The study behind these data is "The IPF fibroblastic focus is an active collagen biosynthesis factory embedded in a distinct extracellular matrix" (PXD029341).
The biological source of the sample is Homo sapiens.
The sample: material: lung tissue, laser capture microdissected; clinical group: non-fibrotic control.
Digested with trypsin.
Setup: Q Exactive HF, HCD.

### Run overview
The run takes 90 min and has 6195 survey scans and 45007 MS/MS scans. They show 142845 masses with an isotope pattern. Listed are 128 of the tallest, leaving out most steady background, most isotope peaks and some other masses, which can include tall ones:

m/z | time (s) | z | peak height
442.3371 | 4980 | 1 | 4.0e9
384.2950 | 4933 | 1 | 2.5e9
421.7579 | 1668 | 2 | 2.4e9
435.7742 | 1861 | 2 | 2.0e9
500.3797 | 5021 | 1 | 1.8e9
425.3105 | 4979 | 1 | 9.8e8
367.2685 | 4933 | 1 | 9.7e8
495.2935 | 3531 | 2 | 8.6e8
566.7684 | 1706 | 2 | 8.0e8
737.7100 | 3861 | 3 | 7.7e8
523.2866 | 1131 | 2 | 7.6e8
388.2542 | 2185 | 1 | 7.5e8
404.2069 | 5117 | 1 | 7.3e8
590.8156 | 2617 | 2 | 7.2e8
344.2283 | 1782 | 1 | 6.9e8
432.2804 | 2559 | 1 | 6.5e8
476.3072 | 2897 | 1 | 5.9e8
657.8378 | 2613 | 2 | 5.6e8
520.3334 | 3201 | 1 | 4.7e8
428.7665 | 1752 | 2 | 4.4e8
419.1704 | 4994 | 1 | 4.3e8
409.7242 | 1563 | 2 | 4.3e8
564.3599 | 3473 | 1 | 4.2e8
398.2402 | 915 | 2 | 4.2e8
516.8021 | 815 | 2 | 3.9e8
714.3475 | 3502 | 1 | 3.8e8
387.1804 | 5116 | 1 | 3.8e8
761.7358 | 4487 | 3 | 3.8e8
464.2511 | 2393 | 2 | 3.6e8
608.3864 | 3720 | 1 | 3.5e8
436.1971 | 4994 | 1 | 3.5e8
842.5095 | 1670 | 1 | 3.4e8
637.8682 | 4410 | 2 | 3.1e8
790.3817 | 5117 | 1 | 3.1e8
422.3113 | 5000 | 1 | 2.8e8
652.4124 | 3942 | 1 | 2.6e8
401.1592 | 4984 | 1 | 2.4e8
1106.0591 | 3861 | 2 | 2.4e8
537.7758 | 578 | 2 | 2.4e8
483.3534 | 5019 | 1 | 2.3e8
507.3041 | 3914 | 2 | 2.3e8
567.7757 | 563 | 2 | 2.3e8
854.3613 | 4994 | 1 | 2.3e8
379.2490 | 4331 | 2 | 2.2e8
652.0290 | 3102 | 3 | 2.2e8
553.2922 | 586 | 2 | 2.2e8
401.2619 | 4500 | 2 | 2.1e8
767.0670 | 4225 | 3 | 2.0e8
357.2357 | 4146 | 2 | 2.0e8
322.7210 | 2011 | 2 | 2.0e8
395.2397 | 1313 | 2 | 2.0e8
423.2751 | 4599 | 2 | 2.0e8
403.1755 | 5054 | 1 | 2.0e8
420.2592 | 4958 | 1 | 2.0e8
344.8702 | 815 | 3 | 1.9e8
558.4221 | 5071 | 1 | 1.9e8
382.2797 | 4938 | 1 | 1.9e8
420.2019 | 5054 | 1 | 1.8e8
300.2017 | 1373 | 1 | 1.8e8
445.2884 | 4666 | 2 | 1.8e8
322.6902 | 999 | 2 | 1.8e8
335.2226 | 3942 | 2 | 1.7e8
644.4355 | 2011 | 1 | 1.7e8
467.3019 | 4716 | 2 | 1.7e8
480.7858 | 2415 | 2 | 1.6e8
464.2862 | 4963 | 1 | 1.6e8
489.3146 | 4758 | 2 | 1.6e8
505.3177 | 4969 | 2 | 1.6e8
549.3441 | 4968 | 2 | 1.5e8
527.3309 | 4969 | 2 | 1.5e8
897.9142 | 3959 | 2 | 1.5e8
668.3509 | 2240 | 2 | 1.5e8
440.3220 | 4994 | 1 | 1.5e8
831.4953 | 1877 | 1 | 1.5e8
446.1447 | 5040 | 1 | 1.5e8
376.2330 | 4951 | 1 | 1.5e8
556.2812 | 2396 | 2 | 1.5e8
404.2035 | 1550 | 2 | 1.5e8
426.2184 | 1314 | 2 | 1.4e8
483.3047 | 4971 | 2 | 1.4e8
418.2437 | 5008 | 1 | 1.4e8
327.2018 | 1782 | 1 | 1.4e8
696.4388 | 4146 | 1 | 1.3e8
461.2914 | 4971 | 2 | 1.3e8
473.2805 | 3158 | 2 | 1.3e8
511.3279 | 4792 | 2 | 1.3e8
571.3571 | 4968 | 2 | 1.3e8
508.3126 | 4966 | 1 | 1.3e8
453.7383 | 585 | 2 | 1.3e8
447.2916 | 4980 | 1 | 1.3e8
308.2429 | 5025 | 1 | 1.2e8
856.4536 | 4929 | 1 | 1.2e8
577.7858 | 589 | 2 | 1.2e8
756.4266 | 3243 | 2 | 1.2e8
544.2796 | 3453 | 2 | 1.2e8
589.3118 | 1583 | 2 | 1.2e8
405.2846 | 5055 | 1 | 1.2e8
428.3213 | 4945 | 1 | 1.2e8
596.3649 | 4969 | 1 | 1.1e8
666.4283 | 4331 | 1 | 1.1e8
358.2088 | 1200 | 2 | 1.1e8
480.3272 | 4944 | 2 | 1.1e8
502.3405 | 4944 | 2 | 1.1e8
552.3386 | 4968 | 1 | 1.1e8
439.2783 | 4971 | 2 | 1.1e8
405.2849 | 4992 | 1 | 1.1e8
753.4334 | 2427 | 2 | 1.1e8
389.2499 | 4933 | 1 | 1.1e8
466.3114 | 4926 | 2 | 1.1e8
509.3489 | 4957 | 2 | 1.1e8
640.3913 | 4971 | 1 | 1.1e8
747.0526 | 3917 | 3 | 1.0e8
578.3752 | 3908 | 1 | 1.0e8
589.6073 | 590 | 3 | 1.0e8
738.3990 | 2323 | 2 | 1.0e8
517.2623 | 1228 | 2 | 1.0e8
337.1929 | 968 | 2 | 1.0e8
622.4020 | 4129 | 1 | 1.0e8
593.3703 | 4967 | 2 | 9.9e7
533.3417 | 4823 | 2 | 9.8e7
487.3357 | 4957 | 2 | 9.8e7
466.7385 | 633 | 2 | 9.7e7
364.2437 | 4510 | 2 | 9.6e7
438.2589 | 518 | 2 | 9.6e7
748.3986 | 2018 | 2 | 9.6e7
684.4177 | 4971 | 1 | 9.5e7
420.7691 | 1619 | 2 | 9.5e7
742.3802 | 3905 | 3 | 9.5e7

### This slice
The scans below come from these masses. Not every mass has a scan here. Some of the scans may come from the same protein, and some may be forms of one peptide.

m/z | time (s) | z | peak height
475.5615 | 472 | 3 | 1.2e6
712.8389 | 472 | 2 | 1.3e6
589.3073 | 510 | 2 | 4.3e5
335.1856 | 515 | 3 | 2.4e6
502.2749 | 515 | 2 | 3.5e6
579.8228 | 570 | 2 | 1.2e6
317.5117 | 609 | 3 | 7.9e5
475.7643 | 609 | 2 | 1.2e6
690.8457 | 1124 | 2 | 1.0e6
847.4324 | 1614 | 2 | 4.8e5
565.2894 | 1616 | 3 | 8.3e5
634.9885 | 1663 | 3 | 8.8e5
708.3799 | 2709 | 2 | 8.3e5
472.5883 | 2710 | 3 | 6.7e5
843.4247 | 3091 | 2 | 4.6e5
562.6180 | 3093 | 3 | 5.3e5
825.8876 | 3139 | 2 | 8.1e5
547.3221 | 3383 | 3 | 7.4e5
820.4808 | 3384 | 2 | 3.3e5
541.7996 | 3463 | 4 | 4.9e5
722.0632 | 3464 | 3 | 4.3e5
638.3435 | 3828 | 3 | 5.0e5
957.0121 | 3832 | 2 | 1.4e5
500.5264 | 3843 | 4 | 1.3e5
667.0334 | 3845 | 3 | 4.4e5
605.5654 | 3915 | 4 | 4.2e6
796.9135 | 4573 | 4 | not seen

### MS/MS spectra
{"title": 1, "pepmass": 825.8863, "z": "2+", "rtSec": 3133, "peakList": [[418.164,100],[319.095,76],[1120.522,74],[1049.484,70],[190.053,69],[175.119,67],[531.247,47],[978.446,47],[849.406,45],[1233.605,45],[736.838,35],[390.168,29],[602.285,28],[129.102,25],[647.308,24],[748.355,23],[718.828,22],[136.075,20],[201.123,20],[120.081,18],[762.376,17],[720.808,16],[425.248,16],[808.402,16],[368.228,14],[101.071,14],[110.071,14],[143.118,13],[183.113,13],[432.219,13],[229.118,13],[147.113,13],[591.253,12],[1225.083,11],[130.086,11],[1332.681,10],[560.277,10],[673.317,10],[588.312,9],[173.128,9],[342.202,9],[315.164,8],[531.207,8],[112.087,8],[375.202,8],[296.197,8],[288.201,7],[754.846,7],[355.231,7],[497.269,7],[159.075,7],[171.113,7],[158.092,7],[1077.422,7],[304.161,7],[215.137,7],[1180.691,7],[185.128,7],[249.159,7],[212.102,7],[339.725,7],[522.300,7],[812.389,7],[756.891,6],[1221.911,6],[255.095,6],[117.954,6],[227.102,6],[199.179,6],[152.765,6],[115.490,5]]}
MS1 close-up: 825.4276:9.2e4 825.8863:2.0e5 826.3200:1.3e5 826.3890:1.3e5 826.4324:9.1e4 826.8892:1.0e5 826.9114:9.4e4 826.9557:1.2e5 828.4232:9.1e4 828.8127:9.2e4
Shortlist:
1. [Acetyl]-M[Oxidation]EVLAAETTSQQER	0.99
Annotated peaks:
mz,ion
418.164,b3
319.095,b2
1120.522,y10
1049.484,y9
190.053,b1
175.119,y1
531.247,b4
978.446,y8
849.406,y7
1233.605,y11
390.168,a3
602.285,b5
647.308,y5
748.355,y6
201.123,int(EV-CO)
101.071,Q immonium
432.219,y3
229.118,int(EV)
1332.681,y12
560.277,y4
673.317,b6
342.202,int(EVL)
112.087,R-NH3 immonium
355.231,int(VLAA)
158.092,y1-NH3
304.161,y2
185.128,int(LA)
255.095,b2-CH4SO

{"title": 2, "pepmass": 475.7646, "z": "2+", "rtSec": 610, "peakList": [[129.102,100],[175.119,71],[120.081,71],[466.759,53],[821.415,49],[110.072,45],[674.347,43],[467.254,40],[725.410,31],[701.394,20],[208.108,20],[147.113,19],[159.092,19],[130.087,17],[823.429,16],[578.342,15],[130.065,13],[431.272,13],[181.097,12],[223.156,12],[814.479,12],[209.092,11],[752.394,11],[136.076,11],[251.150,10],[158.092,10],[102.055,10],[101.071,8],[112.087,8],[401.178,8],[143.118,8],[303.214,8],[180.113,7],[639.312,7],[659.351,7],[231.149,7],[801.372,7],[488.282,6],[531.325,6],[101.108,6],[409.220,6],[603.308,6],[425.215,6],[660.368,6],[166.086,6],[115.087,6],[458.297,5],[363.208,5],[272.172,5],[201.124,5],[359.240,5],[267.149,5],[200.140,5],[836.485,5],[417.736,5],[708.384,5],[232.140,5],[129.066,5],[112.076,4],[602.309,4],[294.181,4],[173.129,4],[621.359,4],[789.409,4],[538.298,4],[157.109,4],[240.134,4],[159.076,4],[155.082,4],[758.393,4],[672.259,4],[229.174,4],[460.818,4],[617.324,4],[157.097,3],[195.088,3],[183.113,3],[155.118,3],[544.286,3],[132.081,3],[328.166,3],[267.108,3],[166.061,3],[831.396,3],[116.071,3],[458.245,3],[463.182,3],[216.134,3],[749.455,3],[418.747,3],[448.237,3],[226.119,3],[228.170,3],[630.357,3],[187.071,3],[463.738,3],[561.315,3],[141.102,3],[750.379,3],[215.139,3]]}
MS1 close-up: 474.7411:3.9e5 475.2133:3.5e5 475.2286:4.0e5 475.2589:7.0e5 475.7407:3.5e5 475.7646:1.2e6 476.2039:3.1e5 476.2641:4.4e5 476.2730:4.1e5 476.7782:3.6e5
Shortlist:
1. QPFFQKR	0.98
Annotated peaks:
mz,ion
175.119,y1
120.081,F immonium
466.759,precursor-H2O^2+
467.254,precursor-NH3^2+
725.410,y5
208.108,b2-H2O
578.342,y4
431.272,y3
209.092,b2-NH3
158.092,y1-NH3
101.071,a1
112.087,R-NH3 immonium
303.214,y2
101.108,K immonium
363.208,y5^2+
708.384,y5-NH3
157.109,y1-H2O
758.393,b6-H2O
226.119,b2
561.315,y4-NH3

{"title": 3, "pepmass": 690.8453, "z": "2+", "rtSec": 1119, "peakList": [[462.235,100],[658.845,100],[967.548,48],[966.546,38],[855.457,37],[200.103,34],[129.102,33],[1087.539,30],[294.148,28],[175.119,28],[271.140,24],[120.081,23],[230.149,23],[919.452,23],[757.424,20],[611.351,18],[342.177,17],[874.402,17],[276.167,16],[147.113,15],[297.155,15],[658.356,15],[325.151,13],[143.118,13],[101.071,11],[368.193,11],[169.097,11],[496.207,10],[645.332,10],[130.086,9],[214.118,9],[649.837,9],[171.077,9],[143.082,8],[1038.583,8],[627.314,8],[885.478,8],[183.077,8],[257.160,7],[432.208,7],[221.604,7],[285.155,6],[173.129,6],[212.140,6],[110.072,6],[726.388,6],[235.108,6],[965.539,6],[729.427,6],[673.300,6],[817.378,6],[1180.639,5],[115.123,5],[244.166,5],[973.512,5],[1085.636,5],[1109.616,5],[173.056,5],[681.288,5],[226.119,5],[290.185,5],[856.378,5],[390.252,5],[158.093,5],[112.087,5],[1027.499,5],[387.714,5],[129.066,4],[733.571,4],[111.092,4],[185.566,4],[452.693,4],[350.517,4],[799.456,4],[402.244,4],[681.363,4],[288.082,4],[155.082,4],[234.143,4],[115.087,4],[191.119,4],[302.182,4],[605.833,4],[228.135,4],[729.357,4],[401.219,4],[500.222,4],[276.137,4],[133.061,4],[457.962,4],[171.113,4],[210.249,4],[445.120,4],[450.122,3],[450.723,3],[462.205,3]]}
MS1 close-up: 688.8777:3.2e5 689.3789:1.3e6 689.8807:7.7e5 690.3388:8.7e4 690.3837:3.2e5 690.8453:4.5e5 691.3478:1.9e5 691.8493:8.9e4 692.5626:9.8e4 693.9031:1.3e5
Shortlist: unassigned

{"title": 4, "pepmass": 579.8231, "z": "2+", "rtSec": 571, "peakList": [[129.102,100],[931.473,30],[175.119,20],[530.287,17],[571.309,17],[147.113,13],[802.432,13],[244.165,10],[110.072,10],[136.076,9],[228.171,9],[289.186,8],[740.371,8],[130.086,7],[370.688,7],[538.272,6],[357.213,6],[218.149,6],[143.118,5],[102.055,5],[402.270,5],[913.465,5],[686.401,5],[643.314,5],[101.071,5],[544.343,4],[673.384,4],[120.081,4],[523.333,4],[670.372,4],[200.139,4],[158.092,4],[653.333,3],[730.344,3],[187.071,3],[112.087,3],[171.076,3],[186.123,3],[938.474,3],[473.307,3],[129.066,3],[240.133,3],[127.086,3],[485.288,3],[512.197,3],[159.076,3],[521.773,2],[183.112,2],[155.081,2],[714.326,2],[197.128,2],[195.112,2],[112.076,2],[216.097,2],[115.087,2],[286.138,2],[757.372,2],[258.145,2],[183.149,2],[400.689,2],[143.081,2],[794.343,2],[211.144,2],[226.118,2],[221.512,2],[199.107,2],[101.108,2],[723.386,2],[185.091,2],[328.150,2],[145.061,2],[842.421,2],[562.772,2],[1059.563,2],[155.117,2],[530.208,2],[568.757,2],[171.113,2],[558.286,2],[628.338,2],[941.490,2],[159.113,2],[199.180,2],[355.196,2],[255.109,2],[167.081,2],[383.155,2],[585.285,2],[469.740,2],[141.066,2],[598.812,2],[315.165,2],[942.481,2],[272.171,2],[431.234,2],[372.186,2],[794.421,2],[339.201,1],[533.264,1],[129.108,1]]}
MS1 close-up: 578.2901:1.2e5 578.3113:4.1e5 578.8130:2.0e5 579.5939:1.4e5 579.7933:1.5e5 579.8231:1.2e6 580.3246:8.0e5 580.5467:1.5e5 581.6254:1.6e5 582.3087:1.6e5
Shortlist:
1. VKEEEAALAAK	0.99
Annotated peaks:
mz,ion
129.102,y1-H2O
931.473,y9
530.287,y10^2+
571.309,precursor-NH3^2+
147.113,y1
802.432,y8
228.171,b2
289.186,y3
130.086,y1-NH3
357.213,b3
218.149,y2
102.055,E immonium
402.270,y4
913.465,y9-H2O
544.343,y6
673.384,y7
200.139,y2-H2O
473.307,y5
521.773,y10-NH3^2+
757.372,b7
211.144,b2-NH3
101.108,K immonium
1059.563,y10
941.490,b9
339.201,b3-H2O

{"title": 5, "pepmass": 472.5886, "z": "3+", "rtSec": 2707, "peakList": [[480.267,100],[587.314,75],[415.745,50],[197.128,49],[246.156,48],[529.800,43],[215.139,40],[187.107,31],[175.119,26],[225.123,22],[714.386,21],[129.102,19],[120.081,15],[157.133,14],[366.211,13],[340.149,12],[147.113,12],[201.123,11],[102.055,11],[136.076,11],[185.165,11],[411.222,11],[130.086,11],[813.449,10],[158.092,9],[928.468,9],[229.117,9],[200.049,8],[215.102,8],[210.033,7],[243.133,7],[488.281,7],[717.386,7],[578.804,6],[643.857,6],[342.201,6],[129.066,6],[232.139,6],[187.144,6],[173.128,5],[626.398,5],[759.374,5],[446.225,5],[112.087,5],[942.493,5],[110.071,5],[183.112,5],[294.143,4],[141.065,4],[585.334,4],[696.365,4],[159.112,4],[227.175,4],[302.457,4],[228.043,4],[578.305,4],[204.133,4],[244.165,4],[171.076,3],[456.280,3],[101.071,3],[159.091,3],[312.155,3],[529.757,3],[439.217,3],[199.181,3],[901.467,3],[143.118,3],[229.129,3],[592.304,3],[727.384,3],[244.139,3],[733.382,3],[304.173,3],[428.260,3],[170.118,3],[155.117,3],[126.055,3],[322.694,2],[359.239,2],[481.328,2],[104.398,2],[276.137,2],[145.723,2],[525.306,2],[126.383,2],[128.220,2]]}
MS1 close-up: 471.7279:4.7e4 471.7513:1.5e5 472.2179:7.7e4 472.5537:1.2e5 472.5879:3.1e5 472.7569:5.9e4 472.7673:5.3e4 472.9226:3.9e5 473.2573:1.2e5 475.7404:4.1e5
Shortlist:
1. ELDVEVSRLEAR	0.99
Annotated peaks:
mz,ion
480.267,y8^2+
587.314,y10^2+
415.745,y7^2+
246.156,y2
529.800,y9^2+
215.139,a2
187.107,int(VS)
175.119,y1
225.123,b2-H2O
714.386,y6-NH3
366.211,y6^2+
340.149,b3-H2O
201.123,int(LD-CO)
102.055,a1
813.449,y7-NH3
158.092,y1-NH3
928.468,b8
229.117,int(LD)
215.102,int(DV)
243.133,b2
488.281,y4
578.804,y10-NH3^2+
643.857,y11^2+
112.087,R-NH3 immonium
942.493,y8-NH3
159.112,int(VS-CO)
578.305,y10-H2O^2+
439.217,b4-H2O
229.129,y2-NH3
244.139,int(SR)
322.694,y5^2+

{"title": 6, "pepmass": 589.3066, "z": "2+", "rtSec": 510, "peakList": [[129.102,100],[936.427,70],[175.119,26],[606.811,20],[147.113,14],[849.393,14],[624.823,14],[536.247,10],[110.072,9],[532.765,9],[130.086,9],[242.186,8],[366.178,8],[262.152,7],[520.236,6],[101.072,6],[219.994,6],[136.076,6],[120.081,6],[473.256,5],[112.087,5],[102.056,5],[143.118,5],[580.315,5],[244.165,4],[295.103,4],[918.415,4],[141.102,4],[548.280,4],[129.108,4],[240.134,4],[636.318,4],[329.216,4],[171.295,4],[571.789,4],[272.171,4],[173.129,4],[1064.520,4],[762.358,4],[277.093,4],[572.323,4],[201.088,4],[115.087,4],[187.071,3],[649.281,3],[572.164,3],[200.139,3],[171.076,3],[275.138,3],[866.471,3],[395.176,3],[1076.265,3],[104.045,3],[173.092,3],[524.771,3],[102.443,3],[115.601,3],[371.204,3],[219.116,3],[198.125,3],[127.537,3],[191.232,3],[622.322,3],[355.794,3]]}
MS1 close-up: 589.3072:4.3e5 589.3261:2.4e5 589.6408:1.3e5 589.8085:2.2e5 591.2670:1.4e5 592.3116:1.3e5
Shortlist:
1. LKSSLEEESR	0.99
Annotated peaks:
mz,ion
936.427,y8
175.119,y1
849.393,y7
532.765,y9^2+
242.186,b2
262.152,y2
520.236,y4
112.087,R-NH3 immonium
102.056,E immonium
918.415,y8-H2O
329.216,b3
1064.520,y9
762.358,y6
649.281,y5

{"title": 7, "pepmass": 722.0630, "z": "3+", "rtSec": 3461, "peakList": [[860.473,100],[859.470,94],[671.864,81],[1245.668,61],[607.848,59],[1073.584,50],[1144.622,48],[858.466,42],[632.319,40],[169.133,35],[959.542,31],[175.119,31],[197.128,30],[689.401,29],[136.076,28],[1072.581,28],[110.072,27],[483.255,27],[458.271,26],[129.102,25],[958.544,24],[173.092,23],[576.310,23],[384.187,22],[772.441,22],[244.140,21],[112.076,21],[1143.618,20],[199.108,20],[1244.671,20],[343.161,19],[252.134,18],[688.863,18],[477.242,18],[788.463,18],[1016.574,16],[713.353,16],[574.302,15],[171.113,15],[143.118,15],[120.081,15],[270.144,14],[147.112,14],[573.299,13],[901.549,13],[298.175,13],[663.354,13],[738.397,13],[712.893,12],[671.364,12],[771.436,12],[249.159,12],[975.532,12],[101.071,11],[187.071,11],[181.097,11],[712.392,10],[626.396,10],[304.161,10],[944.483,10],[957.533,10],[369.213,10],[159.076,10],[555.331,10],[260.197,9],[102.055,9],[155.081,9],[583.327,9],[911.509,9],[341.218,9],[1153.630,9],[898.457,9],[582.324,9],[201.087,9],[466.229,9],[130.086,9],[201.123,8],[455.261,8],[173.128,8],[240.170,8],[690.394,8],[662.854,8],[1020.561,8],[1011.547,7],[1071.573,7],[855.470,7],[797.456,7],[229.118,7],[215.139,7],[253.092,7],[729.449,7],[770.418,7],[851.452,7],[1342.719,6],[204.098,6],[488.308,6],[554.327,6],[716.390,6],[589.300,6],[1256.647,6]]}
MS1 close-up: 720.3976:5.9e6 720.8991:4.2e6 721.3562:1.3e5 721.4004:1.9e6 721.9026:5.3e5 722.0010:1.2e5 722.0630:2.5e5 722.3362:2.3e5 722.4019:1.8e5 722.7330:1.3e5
Shortlist:
1. DAK[Formyl]LDKAQIHDLVLVGGSTR	0.90
Annotated peaks:
mz,ion
632.319,b11^2+
175.119,y1
689.401,y7
110.072,H immonium
576.310,y6
343.161,b3
688.863,b12^2+
477.242,y5
788.463,y8
1016.574,y10
901.549,y9
738.397,b13^2+
771.436,y8-NH3
101.071,Q immonium
187.071,b2
159.076,a2
911.509,y17^2+
1153.630,y11
898.457,b8
1011.547,b9
797.456,y15^2+
716.390,precursor-NH3^3+

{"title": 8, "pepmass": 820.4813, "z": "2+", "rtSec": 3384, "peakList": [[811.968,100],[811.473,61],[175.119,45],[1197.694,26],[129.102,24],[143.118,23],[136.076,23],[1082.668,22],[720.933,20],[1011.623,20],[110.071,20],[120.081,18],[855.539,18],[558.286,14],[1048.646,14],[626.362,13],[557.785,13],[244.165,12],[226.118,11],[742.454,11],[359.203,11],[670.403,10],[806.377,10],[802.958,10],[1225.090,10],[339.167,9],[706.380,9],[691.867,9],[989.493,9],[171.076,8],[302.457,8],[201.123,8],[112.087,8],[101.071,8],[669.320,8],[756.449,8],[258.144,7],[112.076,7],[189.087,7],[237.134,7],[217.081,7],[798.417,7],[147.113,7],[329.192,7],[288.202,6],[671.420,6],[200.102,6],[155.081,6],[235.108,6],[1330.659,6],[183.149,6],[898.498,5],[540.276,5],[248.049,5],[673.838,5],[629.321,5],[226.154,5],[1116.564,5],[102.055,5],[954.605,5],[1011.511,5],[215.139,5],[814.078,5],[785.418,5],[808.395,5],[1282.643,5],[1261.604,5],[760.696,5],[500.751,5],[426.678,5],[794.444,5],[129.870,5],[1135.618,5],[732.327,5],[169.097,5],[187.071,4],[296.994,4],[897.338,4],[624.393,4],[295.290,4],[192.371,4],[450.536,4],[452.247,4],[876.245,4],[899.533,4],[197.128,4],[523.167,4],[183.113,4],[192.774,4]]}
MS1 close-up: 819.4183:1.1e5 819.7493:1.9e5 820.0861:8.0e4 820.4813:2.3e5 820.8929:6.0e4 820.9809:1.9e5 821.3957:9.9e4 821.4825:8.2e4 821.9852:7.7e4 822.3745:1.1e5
Shortlist:
1. QATK[Methyl]DAGVIAGLNVLR	0.90
Annotated peaks:
mz,ion
811.968,precursor-NH3^2+
811.473,precursor-H2O^2+
175.119,y1
1197.694,y12
1082.668,y11
720.933,y14^2+
1011.623,y10
855.539,y8
558.286,b5
244.165,int(TK[Methyl])
742.454,y7
670.403,y13^2+
112.087,R-NH3 immonium
101.071,a1
669.320,b7-NH3
756.449,y15^2+
258.144,int(K[Methyl]D)
288.202,y2
671.420,y6
200.102,b2
898.498,b9
540.276,b5-H2O
629.321,b6
226.154,int(TK[Methyl]-H2O)
954.605,y9
785.418,b8
187.071,int(DA)

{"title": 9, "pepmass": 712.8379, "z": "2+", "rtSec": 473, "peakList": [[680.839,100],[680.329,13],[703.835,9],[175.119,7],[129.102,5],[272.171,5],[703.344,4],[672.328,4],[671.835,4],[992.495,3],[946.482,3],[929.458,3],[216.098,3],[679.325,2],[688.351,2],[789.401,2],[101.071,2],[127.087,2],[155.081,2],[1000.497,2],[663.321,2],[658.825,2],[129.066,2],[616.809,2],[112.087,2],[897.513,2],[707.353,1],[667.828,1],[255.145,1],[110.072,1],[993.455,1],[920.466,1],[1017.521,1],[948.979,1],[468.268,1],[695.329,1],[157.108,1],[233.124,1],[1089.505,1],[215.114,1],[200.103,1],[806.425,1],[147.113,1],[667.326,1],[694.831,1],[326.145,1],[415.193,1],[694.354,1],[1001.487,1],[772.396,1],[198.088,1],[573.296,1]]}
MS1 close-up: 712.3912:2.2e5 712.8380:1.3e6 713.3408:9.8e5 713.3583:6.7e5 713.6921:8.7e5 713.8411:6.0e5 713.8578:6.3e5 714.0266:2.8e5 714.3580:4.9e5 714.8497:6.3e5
Shortlist:
1. GASQAGM[Oxidation]TGYGRPR	0.90
Annotated peaks:
mz,ion
680.839,precursor-CH4SO^2+
703.835,precursor-H2O^2+
175.119,y1
272.171,y2
946.482,y9-CH4SO
216.098,b3
688.351,y6-NH3
789.401,y7-NH3
101.071,a2
129.066,b2
112.087,R-NH3 immonium
255.145,y2-NH3
993.455,y9-NH3
1017.521,y10-CH4SO
468.268,y4-NH3
157.108,y1-H2O
1089.505,b12-CH4SO
806.425,y7
326.145,b4-H2O
415.193,b5
198.088,b3-H2O

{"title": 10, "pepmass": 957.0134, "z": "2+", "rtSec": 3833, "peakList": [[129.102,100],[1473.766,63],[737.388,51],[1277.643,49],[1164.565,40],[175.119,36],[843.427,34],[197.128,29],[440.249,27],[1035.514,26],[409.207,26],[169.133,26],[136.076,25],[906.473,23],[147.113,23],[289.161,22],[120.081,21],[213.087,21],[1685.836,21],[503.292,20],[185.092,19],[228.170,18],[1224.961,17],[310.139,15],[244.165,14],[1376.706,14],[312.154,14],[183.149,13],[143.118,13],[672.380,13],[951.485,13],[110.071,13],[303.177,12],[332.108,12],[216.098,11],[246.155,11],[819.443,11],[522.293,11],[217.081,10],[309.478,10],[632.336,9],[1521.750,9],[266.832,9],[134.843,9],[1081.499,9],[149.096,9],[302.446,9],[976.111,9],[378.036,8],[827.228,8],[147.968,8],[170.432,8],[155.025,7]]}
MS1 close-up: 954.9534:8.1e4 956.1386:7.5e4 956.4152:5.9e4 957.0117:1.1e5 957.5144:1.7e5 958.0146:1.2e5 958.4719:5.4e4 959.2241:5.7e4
Shortlist:
1. KVPDPVLEESFQQLQR	0.99
Annotated peaks:
mz,ion
1473.766,y12
737.388,y12^2+
1277.643,y10
1164.565,y9
175.119,y1
843.427,y14^2+
197.128,int(VP)
440.249,b4
1035.514,y8
409.207,int(VPDP)
169.133,int(VP-CO)
906.473,y7
120.081,F immonium
213.087,int(PD)
1685.836,y14
185.092,int(PD-CO)
228.170,b2
310.139,int(PDP)
1376.706,y11
312.154,int(VPD)
672.380,y5
303.177,y2
819.443,y6
522.293,int(PDPVL)
217.081,int(ES)

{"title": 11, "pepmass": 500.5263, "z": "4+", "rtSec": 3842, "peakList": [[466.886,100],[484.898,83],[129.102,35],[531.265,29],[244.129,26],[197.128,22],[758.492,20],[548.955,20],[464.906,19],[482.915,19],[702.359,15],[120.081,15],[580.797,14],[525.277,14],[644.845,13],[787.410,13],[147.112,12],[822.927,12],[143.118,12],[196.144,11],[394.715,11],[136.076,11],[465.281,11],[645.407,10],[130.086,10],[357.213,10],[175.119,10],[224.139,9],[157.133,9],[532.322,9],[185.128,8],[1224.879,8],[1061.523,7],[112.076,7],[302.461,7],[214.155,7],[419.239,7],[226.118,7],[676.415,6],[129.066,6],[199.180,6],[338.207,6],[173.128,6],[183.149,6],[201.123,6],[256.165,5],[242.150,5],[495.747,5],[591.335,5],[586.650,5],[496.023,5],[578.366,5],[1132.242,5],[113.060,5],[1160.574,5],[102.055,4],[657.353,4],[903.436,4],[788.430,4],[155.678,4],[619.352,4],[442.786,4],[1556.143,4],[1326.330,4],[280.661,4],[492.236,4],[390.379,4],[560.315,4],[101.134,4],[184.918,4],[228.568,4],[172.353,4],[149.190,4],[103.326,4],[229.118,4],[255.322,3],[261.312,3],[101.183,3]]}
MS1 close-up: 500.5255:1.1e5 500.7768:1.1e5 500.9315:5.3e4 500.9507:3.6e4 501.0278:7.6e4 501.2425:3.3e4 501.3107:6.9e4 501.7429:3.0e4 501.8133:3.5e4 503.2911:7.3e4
Shortlist:
1. QLLAGLDKVASDLDRQEK	0.99
Annotated peaks:
mz,ion
129.102,y1-H2O
531.265,y9^2+
548.955,y15^3+
702.359,y12^2+
580.797,y10^2+
525.277,y14^3+
644.845,y11^2+
787.410,y14^2+
147.112,y1
822.927,y15^2+
394.715,y6^2+
465.281,b5-H2O
130.086,y1-NH3
357.213,int(LDK)
224.139,b2-H2O
1061.523,y9
214.155,a2
338.207,b3-NH3
242.150,b2
495.747,y8^2+
586.650,y16^3+
496.023,precursor-H2O^4+
578.366,b6-H2O
102.055,E immonium
788.430,y6
280.661,y4^2+
560.315,y4

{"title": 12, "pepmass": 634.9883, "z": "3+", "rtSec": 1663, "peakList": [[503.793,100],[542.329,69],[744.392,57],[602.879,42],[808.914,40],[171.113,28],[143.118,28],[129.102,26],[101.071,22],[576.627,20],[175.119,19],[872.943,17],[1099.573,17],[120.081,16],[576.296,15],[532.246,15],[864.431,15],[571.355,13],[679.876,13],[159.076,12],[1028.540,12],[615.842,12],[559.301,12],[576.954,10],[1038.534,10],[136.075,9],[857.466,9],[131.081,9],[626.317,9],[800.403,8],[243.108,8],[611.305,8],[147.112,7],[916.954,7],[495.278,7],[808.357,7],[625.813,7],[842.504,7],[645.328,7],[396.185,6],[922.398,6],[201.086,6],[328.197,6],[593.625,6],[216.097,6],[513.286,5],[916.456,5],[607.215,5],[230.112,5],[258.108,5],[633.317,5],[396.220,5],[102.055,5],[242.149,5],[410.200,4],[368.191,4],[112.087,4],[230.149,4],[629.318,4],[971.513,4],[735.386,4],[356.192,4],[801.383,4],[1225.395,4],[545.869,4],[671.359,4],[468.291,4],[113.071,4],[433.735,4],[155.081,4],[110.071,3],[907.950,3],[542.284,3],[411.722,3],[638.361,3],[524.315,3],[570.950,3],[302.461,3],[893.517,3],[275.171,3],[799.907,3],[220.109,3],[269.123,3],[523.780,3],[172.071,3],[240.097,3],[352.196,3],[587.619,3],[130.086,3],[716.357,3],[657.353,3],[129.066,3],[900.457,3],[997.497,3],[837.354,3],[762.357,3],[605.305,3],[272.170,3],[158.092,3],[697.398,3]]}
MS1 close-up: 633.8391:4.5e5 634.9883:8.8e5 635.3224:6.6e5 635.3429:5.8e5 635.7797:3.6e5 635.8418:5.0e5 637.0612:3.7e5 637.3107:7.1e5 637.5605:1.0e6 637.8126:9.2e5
Shortlist:
1. ASQEEQIARKEEELSR	0.99
Annotated peaks:
mz,ion
744.392,y12^2+
808.914,y13^2+
101.071,Q immonium
175.119,y1
872.943,y14^2+
1099.573,y9-H2O
864.431,y14-NH3^2+
679.876,y11^2+
159.076,b2
1028.540,y8-H2O
615.842,y10^2+
559.301,y9^2+
131.081,a2
800.403,y13-NH3^2+
611.305,y15^3+
916.954,y15^2+ iso1
916.456,y15^2+
633.317,y5
102.055,E immonium
112.087,R-NH3 immonium
629.318,precursor-NH3^3+
735.386,y12-H2O^2+
671.359,y11-NH3^2+
907.950,y15-NH3^2+
799.907,y13-H2O^2+
269.123,b3-H2O
523.780,y8^2+
762.357,y6
158.092,y1-NH3

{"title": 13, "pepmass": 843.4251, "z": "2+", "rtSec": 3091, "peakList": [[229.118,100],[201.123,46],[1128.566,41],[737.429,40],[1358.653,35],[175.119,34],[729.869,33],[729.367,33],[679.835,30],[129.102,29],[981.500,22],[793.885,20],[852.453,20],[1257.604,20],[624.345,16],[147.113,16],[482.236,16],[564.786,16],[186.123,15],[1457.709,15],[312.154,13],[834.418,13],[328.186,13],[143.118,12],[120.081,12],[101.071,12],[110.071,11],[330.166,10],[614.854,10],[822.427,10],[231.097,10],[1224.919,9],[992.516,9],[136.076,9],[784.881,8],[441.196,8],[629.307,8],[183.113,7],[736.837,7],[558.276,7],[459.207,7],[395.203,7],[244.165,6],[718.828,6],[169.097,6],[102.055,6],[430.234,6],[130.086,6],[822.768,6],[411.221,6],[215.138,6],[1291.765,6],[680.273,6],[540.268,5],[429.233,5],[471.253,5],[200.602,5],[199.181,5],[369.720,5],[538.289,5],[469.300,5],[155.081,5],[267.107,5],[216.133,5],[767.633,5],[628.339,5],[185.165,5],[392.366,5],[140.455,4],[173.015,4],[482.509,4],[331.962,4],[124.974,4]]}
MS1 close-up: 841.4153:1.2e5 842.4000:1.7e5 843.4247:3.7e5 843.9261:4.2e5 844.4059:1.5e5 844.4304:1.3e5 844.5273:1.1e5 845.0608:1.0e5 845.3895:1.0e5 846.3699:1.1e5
Shortlist:
1. VEVTEFEDIK[Methyl]SGYR	0.90
Annotated peaks:
mz,ion
229.118,b2
201.123,a2
1128.566,y9
737.429,y6
1358.653,y11
175.119,y1
729.869,y12^2+ iso1
729.367,y12^2+
679.835,y11^2+
981.500,y8
793.885,y13^2+
852.453,y7
1257.604,y10
624.345,y5
482.236,y4
564.786,y9^2+
312.154,int(EVT-H2O)
834.418,precursor-H2O^2+
328.186,b3
120.081,F immonium
330.166,int(EVT)
231.097,int(TE)
136.076,Y immonium
784.881,y13-H2O^2+
629.307,y10^2+
558.276,b5
459.207,int(EVTE)
395.203,y3
102.055,E immonium
411.221,b4-H2O
540.268,b5-H2O
429.233,b4

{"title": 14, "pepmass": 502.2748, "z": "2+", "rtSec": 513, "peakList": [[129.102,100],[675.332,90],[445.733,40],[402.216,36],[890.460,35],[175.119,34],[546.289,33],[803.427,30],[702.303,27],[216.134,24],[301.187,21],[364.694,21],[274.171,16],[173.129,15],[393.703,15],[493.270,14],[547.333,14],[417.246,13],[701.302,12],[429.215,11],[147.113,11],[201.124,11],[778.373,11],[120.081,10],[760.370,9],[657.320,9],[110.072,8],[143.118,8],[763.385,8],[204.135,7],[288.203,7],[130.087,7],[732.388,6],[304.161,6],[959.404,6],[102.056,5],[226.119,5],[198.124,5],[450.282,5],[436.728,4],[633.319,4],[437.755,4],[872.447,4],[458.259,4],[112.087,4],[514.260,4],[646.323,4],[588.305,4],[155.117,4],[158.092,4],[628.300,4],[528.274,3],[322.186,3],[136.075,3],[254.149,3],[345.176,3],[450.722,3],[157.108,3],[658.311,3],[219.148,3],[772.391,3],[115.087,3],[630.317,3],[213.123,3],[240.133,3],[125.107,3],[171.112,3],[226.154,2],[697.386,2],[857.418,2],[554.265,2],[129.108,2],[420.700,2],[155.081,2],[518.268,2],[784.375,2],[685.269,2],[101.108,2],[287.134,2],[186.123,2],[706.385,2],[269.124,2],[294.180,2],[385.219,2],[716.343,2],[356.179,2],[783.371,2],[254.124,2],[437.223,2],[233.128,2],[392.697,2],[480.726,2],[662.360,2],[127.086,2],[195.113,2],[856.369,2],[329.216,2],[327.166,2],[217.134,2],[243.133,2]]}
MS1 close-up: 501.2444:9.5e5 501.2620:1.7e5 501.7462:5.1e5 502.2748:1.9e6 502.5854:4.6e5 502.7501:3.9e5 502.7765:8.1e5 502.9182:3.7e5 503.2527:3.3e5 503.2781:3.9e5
Shortlist:
1. LSKEEIER	0.99
Annotated peaks:
mz,ion
675.332,y5
445.733,y7^2+
402.216,y6^2+
890.460,y7
175.119,y1
546.289,y4
803.427,y6
216.134,int(SK)
173.129,a2
393.703,y6-NH3^2+
493.270,precursor-H2O^2+
417.246,y3
201.124,b2
657.320,y5-H2O
304.161,y2
102.056,E immonium
198.124,int(SK-H2O)
436.728,y7-H2O^2+
872.447,y7-H2O
458.259,b4
112.087,R-NH3 immonium
158.092,y1-NH3
528.274,y4-H2O
345.176,int(SKE)
157.108,y1-H2O
101.108,K immonium
287.134,y2-NH3
437.223,y7-NH3^2+
329.216,b3
327.166,int(SKE-H2O)
243.133,int(EI)
Probable co-eluting peptide: FPNQNQTR, 2+, precursor 502.75. Ions: y4 518.268, y5 646.323, y6 760.370, y7 857.418

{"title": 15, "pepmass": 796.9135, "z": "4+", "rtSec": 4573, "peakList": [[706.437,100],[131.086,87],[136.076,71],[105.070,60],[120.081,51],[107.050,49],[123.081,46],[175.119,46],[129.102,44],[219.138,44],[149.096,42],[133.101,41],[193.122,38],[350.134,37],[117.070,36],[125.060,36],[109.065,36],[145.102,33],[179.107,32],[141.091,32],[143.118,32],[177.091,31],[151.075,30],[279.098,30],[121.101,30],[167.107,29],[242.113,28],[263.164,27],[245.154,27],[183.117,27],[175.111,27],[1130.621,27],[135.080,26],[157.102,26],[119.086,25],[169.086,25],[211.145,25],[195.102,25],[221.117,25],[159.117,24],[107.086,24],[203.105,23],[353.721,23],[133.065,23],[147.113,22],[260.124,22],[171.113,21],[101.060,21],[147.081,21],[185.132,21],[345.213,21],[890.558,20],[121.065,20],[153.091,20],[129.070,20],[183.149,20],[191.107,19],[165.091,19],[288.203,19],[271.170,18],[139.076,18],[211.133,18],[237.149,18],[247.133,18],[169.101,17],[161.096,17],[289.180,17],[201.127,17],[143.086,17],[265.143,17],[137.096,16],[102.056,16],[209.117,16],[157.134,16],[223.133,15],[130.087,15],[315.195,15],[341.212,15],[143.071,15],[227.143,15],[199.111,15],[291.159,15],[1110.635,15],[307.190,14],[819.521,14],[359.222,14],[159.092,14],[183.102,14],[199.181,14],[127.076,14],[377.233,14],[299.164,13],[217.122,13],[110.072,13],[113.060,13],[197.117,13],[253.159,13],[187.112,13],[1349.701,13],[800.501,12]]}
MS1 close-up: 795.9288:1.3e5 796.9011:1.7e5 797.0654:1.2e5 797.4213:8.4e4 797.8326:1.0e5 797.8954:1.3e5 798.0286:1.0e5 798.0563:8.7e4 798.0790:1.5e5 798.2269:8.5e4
Shortlist: no confident match

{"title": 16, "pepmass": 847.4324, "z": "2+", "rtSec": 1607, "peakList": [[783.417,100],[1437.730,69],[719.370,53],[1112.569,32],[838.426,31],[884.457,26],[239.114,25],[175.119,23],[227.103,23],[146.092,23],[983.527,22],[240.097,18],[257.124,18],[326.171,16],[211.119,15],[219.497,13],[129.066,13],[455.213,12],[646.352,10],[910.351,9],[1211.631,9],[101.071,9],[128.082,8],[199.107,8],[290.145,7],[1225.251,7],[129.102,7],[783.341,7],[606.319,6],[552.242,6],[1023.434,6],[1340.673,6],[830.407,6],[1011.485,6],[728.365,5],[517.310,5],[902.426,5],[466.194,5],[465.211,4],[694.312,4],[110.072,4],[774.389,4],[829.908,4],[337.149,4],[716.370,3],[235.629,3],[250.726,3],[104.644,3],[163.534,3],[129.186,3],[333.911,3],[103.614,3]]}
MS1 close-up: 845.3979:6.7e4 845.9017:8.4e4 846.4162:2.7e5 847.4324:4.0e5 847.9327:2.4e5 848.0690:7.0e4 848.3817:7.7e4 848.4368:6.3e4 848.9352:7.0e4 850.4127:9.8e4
Shortlist:
1. QQPEVEVTHETLQR	0.99
Annotated peaks:
mz,ion
783.417,y6
1437.730,y12
719.370,y12^2+
1112.569,y9
838.426,precursor-H2O^2+
884.457,y7
239.114,b2-H2O
175.119,y1
227.103,int(PE)
983.527,y8
240.097,b2-NH3
257.124,b2
326.171,int(PEV)
455.213,int(PEVE)
646.352,y5
1211.631,y10
101.071,a1
199.107,int(PE-CO)
606.319,y10^2+
1340.673,y11
517.310,y4
466.194,b4-NH3
465.211,b4-H2O
110.072,H immonium
774.389,y13-H2O^2+
337.149,b3-NH3

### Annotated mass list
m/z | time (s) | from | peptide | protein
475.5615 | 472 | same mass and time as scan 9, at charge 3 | GASQAGM[Oxidation]TGYGRPR | TAGLN
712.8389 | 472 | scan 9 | GASQAGM[Oxidation]TGYGRPR | TAGLN
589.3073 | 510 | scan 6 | LKSSLEEESR | PPL
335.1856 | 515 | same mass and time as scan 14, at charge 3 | LSKEEIER | HSPA1A (or a close relative)
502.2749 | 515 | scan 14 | LSKEEIER | HSPA1A (or a close relative)
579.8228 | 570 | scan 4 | VKEEEAALAAK | PPL
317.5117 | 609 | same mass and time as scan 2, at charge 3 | QPFFQKR | SET (or a close relative)
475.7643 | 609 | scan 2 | QPFFQKR | SET (or a close relative)
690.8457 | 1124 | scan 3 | no label | -
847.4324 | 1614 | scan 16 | QQPEVEVTHETLQR | PPL
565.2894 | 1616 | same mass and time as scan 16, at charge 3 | QQPEVEVTHETLQR | PPL
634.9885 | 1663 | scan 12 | ASQEEQIARKEEELSR | PPL
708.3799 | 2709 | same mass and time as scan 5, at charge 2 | ELDVEVSRLEAR | PPL
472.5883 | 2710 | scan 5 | ELDVEVSRLEAR | PPL
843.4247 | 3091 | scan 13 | VEVTEFEDIK[Methyl]SGYR | SET (or a close relative)
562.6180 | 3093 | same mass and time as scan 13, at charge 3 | VEVTEFEDIK[Methyl]SGYR | SET (or a close relative)
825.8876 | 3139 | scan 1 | [Acetyl]-M[Oxidation]EVLAAETTSQQER | PALM
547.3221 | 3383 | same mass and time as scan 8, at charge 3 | QATK[Methyl]DAGVIAGLNVLR | HSPA1A (or a close relative)
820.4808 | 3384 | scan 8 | QATK[Methyl]DAGVIAGLNVLR | HSPA1A (or a close relative)
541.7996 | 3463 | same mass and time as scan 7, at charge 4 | DAK[Formyl]LDKAQIHDLVLVGGSTR | HSPA1A
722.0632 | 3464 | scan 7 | DAK[Formyl]LDKAQIHDLVLVGGSTR | HSPA1A
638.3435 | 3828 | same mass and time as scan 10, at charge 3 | KVPDPVLEESFQQLQR | PPL
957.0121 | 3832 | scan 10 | KVPDPVLEESFQQLQR | PPL
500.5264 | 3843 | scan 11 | QLLAGLDKVASDLDRQEK | PPL
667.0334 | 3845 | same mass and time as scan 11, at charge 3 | QLLAGLDKVASDLDRQEK | PPL
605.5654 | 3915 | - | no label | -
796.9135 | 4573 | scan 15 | no label | -

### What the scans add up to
- Scans 2 and 13: 2 peptides of Protein SET (SET, Q01105). These scans cover residues 78-84 and 123-136 of its 290 residues. Each could also come from a close relative.
- Scans 4, 5, 6, 10, 11, 12 and 16: 7 peptides of Periplakin (PPL, O60437). These scans cover residues 506-523, 835-845, 869-882, 940-955, 1330-1345, 1519-1528 and 1532-1543 of its 1756 residues.
- Scans 7, 8 and 14: 3 peptides of Heat shock 70 kDa protein 1A (HSPA1A, P0DMV8). These scans cover residues 156-171, 323-342 and 510-517 of its 641 residues. 2 of the peptides could also come from a close relative.